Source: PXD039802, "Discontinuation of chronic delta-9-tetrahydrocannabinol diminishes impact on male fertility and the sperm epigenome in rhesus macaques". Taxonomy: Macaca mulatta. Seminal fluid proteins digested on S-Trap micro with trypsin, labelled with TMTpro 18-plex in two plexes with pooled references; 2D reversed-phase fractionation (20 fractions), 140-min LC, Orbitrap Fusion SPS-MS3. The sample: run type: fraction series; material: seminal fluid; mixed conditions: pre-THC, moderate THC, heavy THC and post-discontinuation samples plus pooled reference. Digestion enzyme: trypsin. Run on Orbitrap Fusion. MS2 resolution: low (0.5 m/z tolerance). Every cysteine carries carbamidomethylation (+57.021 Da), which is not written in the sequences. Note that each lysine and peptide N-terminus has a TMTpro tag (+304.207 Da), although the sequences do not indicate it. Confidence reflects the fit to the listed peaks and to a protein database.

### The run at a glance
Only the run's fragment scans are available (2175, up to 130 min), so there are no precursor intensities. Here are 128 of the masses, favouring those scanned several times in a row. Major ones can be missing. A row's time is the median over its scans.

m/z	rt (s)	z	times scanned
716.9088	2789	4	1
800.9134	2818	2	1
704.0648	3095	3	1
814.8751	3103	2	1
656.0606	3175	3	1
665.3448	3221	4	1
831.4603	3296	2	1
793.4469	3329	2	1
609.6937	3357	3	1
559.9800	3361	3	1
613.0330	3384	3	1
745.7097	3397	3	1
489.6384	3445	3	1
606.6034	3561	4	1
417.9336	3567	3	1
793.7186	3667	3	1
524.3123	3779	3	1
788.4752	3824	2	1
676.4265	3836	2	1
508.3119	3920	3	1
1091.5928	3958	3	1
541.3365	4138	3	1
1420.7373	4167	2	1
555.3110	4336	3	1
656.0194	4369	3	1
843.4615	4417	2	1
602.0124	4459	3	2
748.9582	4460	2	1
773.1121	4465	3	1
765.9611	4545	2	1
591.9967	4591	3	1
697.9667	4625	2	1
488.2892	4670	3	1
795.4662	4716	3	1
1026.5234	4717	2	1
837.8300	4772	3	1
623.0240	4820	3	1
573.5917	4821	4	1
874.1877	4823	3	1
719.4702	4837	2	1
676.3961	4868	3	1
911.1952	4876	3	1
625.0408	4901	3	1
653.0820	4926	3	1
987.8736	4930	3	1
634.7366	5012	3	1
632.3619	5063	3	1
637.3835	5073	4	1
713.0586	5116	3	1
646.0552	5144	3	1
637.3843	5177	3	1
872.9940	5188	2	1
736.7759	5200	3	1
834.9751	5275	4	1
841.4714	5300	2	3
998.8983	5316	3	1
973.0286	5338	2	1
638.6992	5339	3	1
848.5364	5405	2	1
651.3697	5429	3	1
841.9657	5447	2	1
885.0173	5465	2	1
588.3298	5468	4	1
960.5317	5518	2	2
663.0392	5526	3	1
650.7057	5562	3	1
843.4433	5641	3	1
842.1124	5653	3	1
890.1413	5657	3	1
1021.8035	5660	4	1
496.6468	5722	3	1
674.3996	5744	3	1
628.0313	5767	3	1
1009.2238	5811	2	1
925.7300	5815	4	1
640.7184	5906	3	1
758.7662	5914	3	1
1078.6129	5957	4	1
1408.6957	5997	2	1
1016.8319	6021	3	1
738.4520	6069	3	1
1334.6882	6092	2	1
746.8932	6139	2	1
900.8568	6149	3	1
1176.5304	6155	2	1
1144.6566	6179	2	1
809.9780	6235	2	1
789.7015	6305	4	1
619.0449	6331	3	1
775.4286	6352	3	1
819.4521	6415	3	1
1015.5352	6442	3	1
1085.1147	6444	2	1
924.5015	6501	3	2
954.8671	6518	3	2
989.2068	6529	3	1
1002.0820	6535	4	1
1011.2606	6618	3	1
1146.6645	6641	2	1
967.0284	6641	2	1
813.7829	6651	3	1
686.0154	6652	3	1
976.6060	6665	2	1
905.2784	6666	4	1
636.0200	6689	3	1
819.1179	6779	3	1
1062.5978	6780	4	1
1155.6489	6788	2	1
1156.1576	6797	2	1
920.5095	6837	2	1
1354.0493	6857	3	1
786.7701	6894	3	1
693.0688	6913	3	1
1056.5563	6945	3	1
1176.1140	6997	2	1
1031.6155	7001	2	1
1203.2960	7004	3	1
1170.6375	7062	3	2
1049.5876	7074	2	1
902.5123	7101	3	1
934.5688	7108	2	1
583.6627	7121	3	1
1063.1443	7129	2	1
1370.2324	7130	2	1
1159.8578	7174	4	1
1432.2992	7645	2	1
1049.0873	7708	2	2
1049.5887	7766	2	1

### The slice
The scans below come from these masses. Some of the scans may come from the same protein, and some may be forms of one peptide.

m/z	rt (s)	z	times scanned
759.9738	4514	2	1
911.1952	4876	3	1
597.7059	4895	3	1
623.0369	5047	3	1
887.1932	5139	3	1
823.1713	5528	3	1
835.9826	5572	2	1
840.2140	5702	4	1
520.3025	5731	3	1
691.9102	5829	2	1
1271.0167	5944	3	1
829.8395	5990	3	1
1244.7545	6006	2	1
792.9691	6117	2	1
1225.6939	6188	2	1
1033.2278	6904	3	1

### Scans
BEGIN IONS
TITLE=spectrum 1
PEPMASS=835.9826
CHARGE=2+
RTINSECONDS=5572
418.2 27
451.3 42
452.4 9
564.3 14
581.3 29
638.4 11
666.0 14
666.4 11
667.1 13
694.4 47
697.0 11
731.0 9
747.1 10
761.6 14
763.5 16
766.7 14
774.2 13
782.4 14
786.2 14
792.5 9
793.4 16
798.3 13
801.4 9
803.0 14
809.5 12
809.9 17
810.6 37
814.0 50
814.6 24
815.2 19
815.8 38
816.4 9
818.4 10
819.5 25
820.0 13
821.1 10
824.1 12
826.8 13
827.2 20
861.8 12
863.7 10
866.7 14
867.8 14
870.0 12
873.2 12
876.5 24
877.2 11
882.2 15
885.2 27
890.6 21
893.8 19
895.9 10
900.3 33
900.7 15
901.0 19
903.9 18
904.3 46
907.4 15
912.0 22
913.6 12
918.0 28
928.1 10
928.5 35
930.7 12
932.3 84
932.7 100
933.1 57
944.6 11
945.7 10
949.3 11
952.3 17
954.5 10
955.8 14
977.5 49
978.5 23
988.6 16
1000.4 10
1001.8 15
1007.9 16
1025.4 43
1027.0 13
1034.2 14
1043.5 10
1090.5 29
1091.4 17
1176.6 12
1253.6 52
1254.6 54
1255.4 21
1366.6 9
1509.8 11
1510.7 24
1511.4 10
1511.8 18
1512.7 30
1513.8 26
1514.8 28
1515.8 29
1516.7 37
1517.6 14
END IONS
Fragment assignments:
* 890.6 = y10
* 977.5 = y11 +S
* 1090.5 = y12 +I
* 1253.6 = y13 +Y
* 418.2 = b1 +L
* 581.3 = b2 +Y
* 694.4 = b3 +I
* 666.4 = a3
* 826.8 = parent-H2O(2+)
* 978.5 = y11 M+1
* 1091.4 = y12 M+1
Putative IDs:
  LYISGGFGGVALGR [very likely]
From: Multiple epidermal growth factor-like domains protein 8 (MEGF8, A0A1D5Q5S1)

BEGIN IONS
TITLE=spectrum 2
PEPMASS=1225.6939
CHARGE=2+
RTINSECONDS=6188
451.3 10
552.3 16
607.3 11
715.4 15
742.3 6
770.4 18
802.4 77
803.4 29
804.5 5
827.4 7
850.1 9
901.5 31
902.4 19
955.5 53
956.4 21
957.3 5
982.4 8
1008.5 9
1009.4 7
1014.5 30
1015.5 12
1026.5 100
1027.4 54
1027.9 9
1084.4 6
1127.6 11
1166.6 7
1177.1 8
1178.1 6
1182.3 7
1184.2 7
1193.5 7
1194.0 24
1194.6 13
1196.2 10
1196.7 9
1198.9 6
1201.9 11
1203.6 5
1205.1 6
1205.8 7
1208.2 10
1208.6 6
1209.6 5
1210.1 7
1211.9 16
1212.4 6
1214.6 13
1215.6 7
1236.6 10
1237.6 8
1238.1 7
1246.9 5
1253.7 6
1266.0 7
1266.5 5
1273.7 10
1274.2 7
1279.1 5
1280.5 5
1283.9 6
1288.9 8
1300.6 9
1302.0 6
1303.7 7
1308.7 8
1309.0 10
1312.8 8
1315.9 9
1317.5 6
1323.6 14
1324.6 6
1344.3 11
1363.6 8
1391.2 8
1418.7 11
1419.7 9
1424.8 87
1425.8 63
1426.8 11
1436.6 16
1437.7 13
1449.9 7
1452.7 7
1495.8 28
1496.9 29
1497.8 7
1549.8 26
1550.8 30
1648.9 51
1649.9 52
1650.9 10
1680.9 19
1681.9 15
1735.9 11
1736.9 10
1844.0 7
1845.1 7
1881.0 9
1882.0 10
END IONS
Fragment assignments:
* 451.3 = y1 +K
* 552.3 = y2 +T
* 715.4 = y3 +Y
* 802.4 = y4 +S
* 901.5 = y5 +V
* 1014.5 = y6 +L
* 1127.6 = y7 +L
* 1214.6 = y8 +S
* 1424.8 = y10 +PL
* 1495.8 = y11 +A
* 1680.9 = y13 +GQ
* 1844.0 = y14 +Y
* 607.3 = b3 +STN
* 770.4 = b4 +Y
* 827.4 = b5 +G
* 955.5 = b6 +Q
* 1026.5 = b7 +A
* 1236.6 = b9 +PL
* 1323.6 = b10 +S
* 1436.6 = b11 +L
* 1549.8 = b12 +L
* 1648.9 = b13 +V
* 1735.9 = b14 +S
* 1196.7 = y8-H2O
* 1008.5 = b7-H2O
* 1418.7 = b11-H2O
* 1881.0 = b15-H2O
* 742.3 = a4
* 1208.6 = a9
* 803.4 = y4 M+1
* 902.4 = y5 M+1
* 956.4 = b6 M+1
* 1015.5 = y6 M+1
* 1027.4 = b7 M+1
* 1215.6 = y8 M+1
* 1237.6 = b9 M+1
* 1324.6 = b10 M+1
* 1425.8 = y10 M+1
* 1437.7 = b11 M+1
* 1496.9 = y11 M+1
* 1550.8 = b12 M+1
* 1649.9 = b13 M+1
* 1681.9 = y13 M+1
* 1736.9 = b14 M+1
* 1845.1 = y14 M+1
* 1882.0 = b15-H2O M+1
Putative IDs:
  STNYGQAPLSLLVSYTK [near certain]
From: Vitamin D-binding protein (GC, F6WR51)

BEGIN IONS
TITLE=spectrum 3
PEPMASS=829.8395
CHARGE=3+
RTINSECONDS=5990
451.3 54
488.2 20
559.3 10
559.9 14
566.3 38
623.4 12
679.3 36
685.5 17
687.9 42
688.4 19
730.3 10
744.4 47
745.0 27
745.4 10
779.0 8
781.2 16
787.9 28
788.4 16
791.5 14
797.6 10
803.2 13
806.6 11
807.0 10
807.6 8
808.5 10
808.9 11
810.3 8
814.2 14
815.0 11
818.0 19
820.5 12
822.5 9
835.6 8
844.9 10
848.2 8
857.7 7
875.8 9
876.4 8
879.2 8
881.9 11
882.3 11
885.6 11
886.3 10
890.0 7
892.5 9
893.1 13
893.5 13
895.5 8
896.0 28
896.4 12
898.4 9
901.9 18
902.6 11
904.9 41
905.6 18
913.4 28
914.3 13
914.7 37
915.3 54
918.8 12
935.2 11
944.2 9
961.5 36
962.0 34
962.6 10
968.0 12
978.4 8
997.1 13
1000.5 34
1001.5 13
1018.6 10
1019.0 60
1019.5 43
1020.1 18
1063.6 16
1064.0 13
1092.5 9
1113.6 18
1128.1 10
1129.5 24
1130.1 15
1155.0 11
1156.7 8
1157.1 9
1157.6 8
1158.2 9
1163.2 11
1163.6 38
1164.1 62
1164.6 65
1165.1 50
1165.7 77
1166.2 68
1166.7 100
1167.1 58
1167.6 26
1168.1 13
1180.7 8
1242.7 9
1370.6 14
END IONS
Fragment assignments:
* 451.3 = y1 +K
* 566.3 = y2 +D
* 679.3 = y3 +I
* 913.4 = y5 +SF
* 1000.5 = y6 +S
* 1113.6 = y7 +L
* 1242.7 = y8 +E
* 1370.6 = y9 +Q
* 1063.6 = y13(2+)
* 685.5 = b4
* 559.3 = b5(2+) +K
* 623.4 = b6(2+) +Q
* 687.9 = b7(2+) +E
* 744.4 = b8(2+) +L
* 787.9 = b9(2+) +S
* 904.9 = b11(2+) +SF
* 961.5 = b12(2+) +I
* 1019.0 = b13(2+) +D
* 808.5 = y4-H2O
* 895.5 = y5-H2O
* 779.0 = b9-H2O(2+)
* 914.3 = y5 M+1
* 1001.5 = y6 M+1
Putative IDs:
  GPLLKQELSSFIDK [near certain]
From: Vitamin D-binding protein (GC, F6WR51)

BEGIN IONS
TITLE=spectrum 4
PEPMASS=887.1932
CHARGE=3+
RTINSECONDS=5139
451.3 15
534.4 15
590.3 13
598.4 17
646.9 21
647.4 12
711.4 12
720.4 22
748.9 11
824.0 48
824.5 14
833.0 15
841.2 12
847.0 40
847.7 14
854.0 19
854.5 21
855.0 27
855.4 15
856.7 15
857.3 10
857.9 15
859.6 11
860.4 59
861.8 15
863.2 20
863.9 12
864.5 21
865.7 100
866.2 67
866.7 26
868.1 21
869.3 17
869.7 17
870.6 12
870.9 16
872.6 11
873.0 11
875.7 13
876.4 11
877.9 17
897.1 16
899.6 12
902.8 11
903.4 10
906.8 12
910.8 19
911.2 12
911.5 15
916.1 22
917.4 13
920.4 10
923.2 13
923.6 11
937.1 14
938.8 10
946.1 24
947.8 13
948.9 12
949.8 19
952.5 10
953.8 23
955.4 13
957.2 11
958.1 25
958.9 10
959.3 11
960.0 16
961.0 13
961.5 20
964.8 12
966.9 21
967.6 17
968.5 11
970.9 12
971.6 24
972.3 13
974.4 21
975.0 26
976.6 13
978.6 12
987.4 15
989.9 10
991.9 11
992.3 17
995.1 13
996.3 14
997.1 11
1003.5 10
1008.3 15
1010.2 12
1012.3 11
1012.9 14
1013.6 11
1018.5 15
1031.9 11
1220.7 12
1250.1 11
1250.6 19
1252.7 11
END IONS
Fragment assignments:
* 451.3 = y1 +K
* 598.4 = y2 +M(+15.99)
* 711.4 = y3 +I
* 967.6 = y5 +QQ
* 1220.7 = y8 +GPV
* 748.9 = b8(2+)
* 847.0 = b10(2+) +PV
* 911.2 = b11(2+) +Q
* 968.5 = y5 M+1
Putative IDs:
  IAKEEIFGPVQQIM(+15.99)K [very likely]
From: aldehyde dehydrogenase (NAD(+)) (ALDH1A1, A0A5F7ZL92)

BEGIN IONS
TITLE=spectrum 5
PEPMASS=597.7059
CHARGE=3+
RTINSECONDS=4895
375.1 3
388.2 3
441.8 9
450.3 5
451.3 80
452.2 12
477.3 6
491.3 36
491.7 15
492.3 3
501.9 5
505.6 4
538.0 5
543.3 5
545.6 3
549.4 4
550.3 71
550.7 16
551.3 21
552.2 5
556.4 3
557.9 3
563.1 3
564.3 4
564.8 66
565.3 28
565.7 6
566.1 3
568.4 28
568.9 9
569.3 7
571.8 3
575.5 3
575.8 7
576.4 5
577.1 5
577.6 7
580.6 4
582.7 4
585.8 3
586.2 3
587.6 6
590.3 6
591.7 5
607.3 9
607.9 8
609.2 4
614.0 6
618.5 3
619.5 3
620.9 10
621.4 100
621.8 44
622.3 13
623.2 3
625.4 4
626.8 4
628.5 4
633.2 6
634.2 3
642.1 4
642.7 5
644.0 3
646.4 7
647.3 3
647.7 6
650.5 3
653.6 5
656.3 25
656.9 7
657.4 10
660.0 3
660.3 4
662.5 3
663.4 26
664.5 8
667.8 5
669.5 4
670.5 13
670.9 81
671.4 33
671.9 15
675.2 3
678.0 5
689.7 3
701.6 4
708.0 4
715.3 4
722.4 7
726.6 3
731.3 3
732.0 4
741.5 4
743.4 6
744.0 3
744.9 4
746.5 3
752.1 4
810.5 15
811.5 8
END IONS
Fragment assignments:
* 451.3 = y1 +K
* 550.3 = y2 +V
* 663.4 = y3 +L
* 810.5 = y4 +F
* 568.4 = y7(2+) +PEV
* 543.3 = b2 +TH
* 656.3 = b3 +L
* 441.8 = b5(2+) +PE
* 491.3 = b6(2+) +V
* 564.8 = b7(2+) +F
* 621.4 = b8(2+) +L
* 670.9 = b9(2+) +V
* 452.2 = y1 M+1
* 664.5 = y3 M+1
* 811.5 = y4 M+1
Putative IDs:
  THLPEVFLVK [near certain]
From: Vitamin D-binding protein (GC, F6WR51)

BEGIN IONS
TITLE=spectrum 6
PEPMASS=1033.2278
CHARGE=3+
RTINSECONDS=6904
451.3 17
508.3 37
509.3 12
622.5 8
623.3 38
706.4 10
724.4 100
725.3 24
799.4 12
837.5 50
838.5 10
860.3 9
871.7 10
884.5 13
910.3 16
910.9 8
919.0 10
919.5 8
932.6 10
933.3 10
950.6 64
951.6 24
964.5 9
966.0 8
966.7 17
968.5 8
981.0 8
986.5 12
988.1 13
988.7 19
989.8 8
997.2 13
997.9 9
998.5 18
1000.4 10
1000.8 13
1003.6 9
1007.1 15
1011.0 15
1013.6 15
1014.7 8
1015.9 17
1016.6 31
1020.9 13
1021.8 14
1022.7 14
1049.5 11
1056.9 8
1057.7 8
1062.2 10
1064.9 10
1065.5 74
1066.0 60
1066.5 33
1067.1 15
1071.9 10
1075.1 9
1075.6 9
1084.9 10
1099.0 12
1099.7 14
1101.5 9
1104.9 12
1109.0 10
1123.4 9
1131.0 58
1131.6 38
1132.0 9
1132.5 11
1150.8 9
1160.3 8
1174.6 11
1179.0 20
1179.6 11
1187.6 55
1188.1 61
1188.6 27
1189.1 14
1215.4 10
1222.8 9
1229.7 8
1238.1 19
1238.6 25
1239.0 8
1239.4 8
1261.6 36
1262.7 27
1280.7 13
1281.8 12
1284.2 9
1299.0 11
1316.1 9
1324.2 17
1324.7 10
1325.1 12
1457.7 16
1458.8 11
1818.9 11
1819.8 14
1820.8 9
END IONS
Fragment assignments:
* 451.3 = y1 +K
* 508.3 = y2 +G
* 623.3 = y3 +D
* 724.4 = y4 +T
* 837.5 = y5 +I
* 950.6 = y6 +L
* 919.0 = y14(2+)
* 799.4 = b4
* 1174.6 = b9
* 1261.6 = b10 +S
* 1457.7 = b12 +PV
* 1131.0 = b19(2+)
* 1188.1 = b20(2+) +I
* 1238.1 = b21(2+) +T
* 1324.2 = b23(2+) +DG
* 1065.5 = b18-H2O(2+)
* 1049.5 = y7 or y17(2+)
* 509.3 = y2 M+1
* 725.3 = y4 M+1
* 951.6 = y6 M+1
* 1262.7 = b10 M+1
* 1458.8 = b12 M+1
Putative IDs:
  VTFFGGSSSSPVNTFQTVLITDGK [near certain]
From: Sushi, nidogen and EGF-like domain-containing protein 1 (SNED1, A0A1D5RH83)

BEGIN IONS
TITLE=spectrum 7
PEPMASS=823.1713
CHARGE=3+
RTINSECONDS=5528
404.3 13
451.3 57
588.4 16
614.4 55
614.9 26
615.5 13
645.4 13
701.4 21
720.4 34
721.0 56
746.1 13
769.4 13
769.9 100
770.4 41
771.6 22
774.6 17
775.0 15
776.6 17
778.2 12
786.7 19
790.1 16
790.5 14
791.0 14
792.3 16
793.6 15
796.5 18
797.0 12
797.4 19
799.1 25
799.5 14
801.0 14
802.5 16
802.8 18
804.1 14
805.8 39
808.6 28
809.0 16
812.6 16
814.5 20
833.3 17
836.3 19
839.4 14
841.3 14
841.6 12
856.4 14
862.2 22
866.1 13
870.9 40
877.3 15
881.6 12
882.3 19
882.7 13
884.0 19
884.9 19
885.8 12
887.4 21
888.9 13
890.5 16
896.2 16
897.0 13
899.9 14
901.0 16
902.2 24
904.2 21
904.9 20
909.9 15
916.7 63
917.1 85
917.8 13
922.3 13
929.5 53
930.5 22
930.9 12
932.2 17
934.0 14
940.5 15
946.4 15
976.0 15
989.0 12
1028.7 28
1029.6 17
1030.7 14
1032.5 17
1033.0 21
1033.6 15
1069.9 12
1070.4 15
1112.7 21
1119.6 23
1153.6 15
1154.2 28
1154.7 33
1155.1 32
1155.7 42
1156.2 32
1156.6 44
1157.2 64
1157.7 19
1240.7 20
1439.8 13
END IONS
Fragment assignments:
* 451.3 = y1 +K
* 614.4 = y5(2+)
* 1439.8 = y7 +PD
* 720.4 = y7(2+)
* 769.9 = y8(2+) +V
* 884.0 = y10(2+) +LD
* 940.5 = y11(2+) +L
* 976.0 = y12(2+) +A
* 1032.5 = y13(2+) +L
* 404.3 = b1 +V
* 588.4 = b3 +LA
* 701.4 = b4 +L
* 814.5 = b5 +L
* 929.5 = b6 +D
* 1028.7 = b7 +V
* 1240.7 = b9 +PD
* 796.5 = b5-H2O
* 930.5 = b6 M+1
* 1029.6 = b7 M+1
Putative IDs:
  VLALLDVPDKSQEK [near certain]
From: Golgi-resident adenosine 3',5'-bisphosphate 3'-phosphatase (BPNT2, A0A5F8A653)

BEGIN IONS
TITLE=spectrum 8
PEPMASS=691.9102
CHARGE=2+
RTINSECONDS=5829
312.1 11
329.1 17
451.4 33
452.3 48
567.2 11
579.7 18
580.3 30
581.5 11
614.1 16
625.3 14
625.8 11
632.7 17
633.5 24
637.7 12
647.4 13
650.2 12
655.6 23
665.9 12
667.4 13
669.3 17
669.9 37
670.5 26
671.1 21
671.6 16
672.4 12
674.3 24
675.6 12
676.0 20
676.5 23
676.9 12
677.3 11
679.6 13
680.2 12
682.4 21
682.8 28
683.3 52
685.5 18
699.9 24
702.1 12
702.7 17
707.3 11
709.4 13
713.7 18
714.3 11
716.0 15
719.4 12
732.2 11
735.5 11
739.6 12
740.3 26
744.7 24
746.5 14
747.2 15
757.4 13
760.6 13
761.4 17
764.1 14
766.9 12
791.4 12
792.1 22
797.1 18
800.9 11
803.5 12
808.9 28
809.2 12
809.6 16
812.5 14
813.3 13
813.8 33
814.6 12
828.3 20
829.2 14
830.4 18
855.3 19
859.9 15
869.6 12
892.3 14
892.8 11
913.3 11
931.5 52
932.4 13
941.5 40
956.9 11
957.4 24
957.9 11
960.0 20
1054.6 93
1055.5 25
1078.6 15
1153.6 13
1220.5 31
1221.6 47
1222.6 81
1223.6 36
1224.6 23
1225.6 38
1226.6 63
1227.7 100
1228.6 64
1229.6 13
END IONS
Fragment assignments:
* 329.1 = y3 +PGR
* 683.3 = y7
* 830.4 = y8 +F
* 931.5 = y9 +T
* 452.3 = b1 +F
* 757.4 = b4 +TFG
* 828.3 = b5 +A
* 941.5 = b6 +L
* 1054.6 = b7 +L
* 682.4 = b3-H2O
* 682.8 = parent-H2O(2+)
* 932.4 = y9 M+1
* 1055.5 = b7 M+1
Putative IDs:
  FTFGALLPGR [near certain]
From: Sushi, nidogen and EGF-like domain-containing protein 1 (SNED1, A0A1D5RH83)

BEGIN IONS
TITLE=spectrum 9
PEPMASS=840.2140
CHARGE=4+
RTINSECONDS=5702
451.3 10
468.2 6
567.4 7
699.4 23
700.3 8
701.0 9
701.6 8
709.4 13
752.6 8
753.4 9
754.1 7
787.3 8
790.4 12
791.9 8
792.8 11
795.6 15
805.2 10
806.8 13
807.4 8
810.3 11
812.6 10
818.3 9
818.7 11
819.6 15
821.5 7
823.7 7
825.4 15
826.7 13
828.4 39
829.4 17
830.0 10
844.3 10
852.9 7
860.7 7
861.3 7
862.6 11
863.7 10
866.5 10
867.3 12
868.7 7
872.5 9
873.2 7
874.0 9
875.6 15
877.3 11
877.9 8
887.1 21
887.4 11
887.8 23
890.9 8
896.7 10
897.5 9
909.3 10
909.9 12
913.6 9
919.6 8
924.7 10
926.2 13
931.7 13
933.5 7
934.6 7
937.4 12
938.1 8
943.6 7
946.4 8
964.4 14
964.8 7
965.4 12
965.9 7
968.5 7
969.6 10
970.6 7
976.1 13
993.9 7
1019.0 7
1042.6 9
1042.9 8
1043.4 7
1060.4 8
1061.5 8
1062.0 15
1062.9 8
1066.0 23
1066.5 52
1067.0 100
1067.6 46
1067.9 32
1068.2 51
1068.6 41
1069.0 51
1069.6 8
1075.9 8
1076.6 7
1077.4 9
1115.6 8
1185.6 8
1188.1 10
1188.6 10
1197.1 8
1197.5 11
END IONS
Fragment assignments:
* 699.4 = y6
* 828.4 = y7 +E
* 1115.6 = y16(2+)
* 1197.1 = y17(2+) +Y
* 468.2 = b1 +Y
* 567.4 = b2 +V
* 753.4 = b3 +W
* 866.5 = b4 +L
* 700.3 = y6 M+1
* 829.4 = y7 M+1
Putative IDs:
  YVWLVYEQARPLKCDEPILSNR [likely]
From: Phosphatidylethanolamine-binding protein 1 (PEBP1, A0A1D5QFC1), if the peptide is right

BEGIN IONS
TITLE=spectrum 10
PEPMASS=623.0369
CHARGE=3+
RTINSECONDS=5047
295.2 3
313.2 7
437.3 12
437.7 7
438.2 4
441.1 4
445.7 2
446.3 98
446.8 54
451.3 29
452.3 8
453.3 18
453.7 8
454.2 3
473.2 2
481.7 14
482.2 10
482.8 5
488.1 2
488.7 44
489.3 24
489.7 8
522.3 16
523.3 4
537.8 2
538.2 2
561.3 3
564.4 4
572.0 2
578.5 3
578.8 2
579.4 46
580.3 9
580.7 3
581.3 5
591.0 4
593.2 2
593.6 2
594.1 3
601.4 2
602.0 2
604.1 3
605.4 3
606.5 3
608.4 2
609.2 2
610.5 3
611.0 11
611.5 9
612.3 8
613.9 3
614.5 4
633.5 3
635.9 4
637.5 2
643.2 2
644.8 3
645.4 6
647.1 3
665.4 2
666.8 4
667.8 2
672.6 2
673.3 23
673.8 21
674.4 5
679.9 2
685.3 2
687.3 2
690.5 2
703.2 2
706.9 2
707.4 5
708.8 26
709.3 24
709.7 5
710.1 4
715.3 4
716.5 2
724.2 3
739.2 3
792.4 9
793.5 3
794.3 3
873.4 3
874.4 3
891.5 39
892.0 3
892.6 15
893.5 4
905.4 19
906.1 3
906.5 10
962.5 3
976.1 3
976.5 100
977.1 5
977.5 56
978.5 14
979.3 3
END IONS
Fragment assignments:
* 451.3 = y1 +K
* 522.3 = y2 +A
* 579.4 = y3 +G
* 707.4 = y4 +Q
* 891.5 = y6 +PS
* 446.3 = y6(2+)
* 962.5 = y7 +A
* 481.7 = y7(2+)
* 792.4 = b4
* 905.4 = b5 +L
* 453.3 = b5(2+)
* 976.5 = b6 +A
* 488.7 = b6(2+)
* 673.3 = b10(2+)
* 708.8 = b11(2+) +A
* 437.3 = y6-H2O(2+)
* 452.3 = y1 M+1
* 523.3 = y2 M+1
* 580.3 = y3 M+1
* 793.5 = b4 M+1
Putative IDs:
  TWSLLAPSQGAK [near certain]
From: Multiple epidermal growth factor-like domains protein 8 (MEGF8, A0A1D5Q5S1)

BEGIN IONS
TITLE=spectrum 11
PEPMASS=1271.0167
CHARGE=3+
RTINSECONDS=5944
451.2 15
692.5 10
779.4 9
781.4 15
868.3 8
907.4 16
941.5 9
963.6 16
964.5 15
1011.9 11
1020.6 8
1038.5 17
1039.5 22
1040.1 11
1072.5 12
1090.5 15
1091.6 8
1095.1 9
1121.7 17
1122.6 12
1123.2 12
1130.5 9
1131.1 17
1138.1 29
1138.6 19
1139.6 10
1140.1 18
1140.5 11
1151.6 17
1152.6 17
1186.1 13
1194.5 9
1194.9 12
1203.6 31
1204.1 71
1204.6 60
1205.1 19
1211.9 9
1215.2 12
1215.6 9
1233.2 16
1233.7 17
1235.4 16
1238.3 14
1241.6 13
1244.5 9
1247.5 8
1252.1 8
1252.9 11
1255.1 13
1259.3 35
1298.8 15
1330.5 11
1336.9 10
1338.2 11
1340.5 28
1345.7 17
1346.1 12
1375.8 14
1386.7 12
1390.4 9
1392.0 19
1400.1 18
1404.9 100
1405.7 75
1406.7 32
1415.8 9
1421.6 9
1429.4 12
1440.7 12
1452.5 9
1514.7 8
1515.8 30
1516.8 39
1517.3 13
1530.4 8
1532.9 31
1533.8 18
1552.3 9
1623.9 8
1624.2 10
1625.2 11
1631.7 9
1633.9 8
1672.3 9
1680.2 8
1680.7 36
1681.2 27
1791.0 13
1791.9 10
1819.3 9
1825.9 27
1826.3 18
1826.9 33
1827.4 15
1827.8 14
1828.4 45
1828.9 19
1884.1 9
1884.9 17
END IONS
Fragment assignments: none made
Putative IDs: not identified

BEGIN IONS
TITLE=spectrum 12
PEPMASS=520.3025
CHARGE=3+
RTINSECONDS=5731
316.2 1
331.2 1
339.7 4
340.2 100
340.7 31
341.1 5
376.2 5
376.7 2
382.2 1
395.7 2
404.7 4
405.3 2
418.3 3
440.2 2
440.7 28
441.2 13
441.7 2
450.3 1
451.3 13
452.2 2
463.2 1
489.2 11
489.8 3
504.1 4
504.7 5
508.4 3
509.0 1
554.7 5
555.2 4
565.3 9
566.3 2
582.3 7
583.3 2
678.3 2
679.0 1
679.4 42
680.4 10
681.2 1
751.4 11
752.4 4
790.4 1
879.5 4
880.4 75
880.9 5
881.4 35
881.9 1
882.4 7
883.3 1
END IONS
Fragment assignments:
* 451.3 = y1 +K
* 582.3 = y2 +M
* 679.4 = y3 +P
* 340.2 = y3(2+)
* 404.7 = y4(2+) +E
* 418.3 = b1 +L
* 565.3 = b2 +F
* 751.4 = b3 +W
* 880.4 = b4 +E
* 440.7 = b4(2+)
* 554.7 = b6(2+) +PM
* 452.2 = y1 M+1
* 566.3 = b2 M+1
* 583.3 = y2 M+1
* 680.4 = y3 M+1
* 752.4 = b3 M+1
Putative IDs:
  LFWEPMK [near certain]
From: Glutathione peroxidase (GPX3, A0A1D5QUU6)

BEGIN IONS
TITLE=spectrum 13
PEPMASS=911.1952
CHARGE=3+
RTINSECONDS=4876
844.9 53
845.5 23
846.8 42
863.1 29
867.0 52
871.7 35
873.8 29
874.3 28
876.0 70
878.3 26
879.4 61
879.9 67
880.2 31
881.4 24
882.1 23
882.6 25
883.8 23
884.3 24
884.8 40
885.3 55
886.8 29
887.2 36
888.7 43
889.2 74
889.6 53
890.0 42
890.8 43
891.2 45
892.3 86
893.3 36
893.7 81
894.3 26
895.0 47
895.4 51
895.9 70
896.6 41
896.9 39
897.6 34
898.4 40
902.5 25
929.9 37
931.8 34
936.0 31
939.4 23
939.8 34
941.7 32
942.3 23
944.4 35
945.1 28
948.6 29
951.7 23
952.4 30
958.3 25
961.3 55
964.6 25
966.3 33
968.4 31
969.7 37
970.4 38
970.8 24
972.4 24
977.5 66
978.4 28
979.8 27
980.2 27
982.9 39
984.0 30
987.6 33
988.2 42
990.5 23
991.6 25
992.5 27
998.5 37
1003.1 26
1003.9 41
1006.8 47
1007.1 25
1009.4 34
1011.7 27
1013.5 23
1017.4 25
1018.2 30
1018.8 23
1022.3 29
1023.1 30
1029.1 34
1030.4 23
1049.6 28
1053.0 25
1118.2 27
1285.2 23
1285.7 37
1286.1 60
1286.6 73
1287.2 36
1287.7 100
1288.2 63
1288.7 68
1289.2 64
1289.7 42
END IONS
Fragment assignments: none made
Putative IDs: unassigned

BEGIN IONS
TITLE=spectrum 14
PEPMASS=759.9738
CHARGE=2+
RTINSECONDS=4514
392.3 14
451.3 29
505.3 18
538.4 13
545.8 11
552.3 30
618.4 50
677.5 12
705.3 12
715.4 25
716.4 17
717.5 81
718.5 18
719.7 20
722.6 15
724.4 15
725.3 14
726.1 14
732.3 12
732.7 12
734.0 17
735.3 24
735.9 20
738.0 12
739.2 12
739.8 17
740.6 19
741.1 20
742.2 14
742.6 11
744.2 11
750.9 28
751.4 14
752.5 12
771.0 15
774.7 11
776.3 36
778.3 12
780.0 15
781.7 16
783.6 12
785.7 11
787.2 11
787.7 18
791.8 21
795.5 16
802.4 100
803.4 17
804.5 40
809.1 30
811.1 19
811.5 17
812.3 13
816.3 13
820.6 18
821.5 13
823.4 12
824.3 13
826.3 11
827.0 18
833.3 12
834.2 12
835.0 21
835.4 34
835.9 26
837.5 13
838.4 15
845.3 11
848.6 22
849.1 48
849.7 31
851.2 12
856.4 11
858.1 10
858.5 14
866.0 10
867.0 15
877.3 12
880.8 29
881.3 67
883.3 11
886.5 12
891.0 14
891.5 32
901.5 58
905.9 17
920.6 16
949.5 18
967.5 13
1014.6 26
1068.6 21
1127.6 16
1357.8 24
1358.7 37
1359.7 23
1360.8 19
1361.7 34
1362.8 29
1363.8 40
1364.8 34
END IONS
Compared with scan 2, the neutral mass is about 931.44 Da lighter. Shared peaks include that scan's y1, y2, y3, y4, y5, y6 and y7. Shifted by that mass: that scan's b10 to 392.3 (b1 here), b11 to 505.3 (b2 here), b12 to 618.4 (b3 here), b13 to 717.5 (b4 here), b14 to 804.5 (b5 here).
Fragment assignments:
* 451.3 = y1 +K
* 552.3 = y2 +T
* 715.4 = y3 +Y
* 802.4 = y4 +S
* 901.5 = y5 +V
* 1014.6 = y6 +L
* 1127.6 = y7 +L
* 392.3 = b1 +S
* 505.3 = b2 +L
* 618.4 = b3 +L
* 717.5 = b4 +V
* 804.5 = b5 +S
* 967.5 = b6 +Y
* 1068.6 = b7 +T
* 949.5 = b6-H2O
* 750.9 = parent-H2O(2+)
* 718.5 = b4 M+1
* 803.4 = y4 M+1
Putative IDs:
  SLLVSYTK [near certain]
From: Vitamin D-binding protein (GC, F6WR51)

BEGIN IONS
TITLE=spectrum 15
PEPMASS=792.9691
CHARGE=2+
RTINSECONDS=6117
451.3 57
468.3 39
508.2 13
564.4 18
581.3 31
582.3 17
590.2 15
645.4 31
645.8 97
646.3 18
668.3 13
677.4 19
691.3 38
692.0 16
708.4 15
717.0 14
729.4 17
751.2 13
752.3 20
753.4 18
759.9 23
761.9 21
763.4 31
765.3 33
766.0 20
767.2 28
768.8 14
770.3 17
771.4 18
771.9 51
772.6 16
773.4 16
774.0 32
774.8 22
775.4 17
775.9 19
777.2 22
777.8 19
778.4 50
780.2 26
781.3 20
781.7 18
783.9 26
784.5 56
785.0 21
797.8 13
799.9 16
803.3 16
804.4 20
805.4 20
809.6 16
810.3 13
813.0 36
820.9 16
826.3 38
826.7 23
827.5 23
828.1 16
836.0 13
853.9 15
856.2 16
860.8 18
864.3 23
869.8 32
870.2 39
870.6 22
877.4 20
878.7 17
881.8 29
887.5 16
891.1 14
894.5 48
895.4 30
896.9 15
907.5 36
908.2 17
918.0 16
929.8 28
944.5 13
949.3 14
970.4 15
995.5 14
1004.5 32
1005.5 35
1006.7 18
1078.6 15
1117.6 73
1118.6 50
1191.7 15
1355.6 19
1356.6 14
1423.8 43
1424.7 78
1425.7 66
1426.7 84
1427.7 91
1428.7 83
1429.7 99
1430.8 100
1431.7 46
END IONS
Fragment assignments:
* 590.2 = y5
* 691.3 = y6 +T
* 804.4 = y7 +L
* 1004.5 = y9 +SL
* 1117.6 = y10 +L
* 468.3 = b1 +Y
* 581.3 = b2 +L
* 668.3 = b3 +S
* 894.5 = b5 +LL
* 995.5 = b6 +T
* 763.4 = b4-H2O
* 1078.6 = b7-H2O
* 1191.7 = b8-H2O
* 783.9 = parent-H2O(2+)
* 895.4 = b5 M+1
* 1118.6 = y10 M+1
Putative IDs:
  YLSLLTTLSNR [very likely]
From: Vitamin D-binding protein (GC, F6WR51)

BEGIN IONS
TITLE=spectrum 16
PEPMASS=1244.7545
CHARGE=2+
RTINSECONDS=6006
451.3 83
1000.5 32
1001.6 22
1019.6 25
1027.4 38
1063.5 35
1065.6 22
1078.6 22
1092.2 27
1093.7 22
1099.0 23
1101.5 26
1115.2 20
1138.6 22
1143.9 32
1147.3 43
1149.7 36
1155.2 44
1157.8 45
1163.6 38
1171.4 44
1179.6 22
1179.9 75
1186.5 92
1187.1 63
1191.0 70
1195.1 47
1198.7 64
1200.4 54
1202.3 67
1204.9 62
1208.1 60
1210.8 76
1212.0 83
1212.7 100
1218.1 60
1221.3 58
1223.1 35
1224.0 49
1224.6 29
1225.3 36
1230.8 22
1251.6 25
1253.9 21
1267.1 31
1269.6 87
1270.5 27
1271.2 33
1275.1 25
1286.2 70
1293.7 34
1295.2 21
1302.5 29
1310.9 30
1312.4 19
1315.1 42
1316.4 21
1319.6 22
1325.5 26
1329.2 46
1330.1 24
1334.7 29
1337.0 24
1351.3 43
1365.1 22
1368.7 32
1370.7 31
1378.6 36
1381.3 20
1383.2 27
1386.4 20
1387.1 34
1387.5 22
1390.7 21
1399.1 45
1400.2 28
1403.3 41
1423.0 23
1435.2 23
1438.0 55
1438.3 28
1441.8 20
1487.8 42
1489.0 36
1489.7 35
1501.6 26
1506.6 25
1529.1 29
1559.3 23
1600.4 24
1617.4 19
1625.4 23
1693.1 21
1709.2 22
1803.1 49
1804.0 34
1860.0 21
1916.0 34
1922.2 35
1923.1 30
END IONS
Fragment assignments:
* 451.3 = y1 +K
* 1000.5 = y6
* 1370.7 = y9 +QEL
* 1803.1 = y10 +K
* 1916.0 = y11 +L
* 1487.8 = b8
* 1922.2 = b12
* 1001.6 = y6 M+1
* 1489.0 = b8 M+1
* 1804.0 = y10 M+1
* 1923.1 = b12 M+1
Putative IDs:
  GPLLKQELSSFIDK via the M+1 peak [toss-up]
From: Vitamin D-binding protein (GC, F6WR51), if the peptide is right

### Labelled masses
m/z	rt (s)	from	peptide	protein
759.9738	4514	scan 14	SLLVSYTK	Vitamin D-binding protein (F6WR51)
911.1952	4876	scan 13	unassigned	-
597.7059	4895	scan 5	THLPEVFLVK	Vitamin D-binding protein (F6WR51)
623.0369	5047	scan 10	TWSLLAPSQGAK	MEGF8
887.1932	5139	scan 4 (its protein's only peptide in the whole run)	IAKEEIFGPVQQIM(+15.99)K	ALDH1A1 (rests on one peptide)
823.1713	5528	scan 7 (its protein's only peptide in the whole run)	VLALLDVPDKSQEK	BPNT2 (rests on one peptide)
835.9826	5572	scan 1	LYISGGFGGVALGR	MEGF8
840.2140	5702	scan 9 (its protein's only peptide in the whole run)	YVWLVYEQARPLKCDEPILSNR (uncertain)	PEBP1, if the peptide is right (rests on one peptide)
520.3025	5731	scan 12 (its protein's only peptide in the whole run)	LFWEPMK	GPX3 (rests on one peptide)
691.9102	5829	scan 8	FTFGALLPGR	SNED1
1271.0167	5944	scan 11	unassigned	-
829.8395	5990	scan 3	GPLLKQELSSFIDK	Vitamin D-binding protein (F6WR51)
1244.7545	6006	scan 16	GPLLKQELSSFIDK via the M+1 peak (only a guess)	Vitamin D-binding protein (F6WR51), if the peptide is right
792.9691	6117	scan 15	YLSLLTTLSNR	Vitamin D-binding protein (F6WR51)
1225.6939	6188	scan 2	STNYGQAPLSLLVSYTK	Vitamin D-binding protein (F6WR51)
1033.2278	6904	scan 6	VTFFGGSSSSPVNTFQTVLITDGK	SNED1

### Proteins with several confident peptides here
- Scans 1 and 10: 2 peptides of Multiple epidermal growth factor-like domains protein 8 (MEGF8, A0A1D5Q5S1). These scans cover residues 1714-1725 and 1797-1810 of its 2789 residues.
- Scans 2, 3, 5, 14 and 15: 5 peptides of Vitamin D-binding protein (GC, F6WR51). These scans cover residues 180-196, 224-234, 370-379 and 405-418 of its 509 residues. Scan 16 may belong here too.
- Scans 6 and 8: 2 peptides of Sushi, nidogen and EGF-like domain-containing protein 1 (SNED1, A0A1D5RH83). These scans cover residues 157-180 and 1062-1071 of its 1432 residues.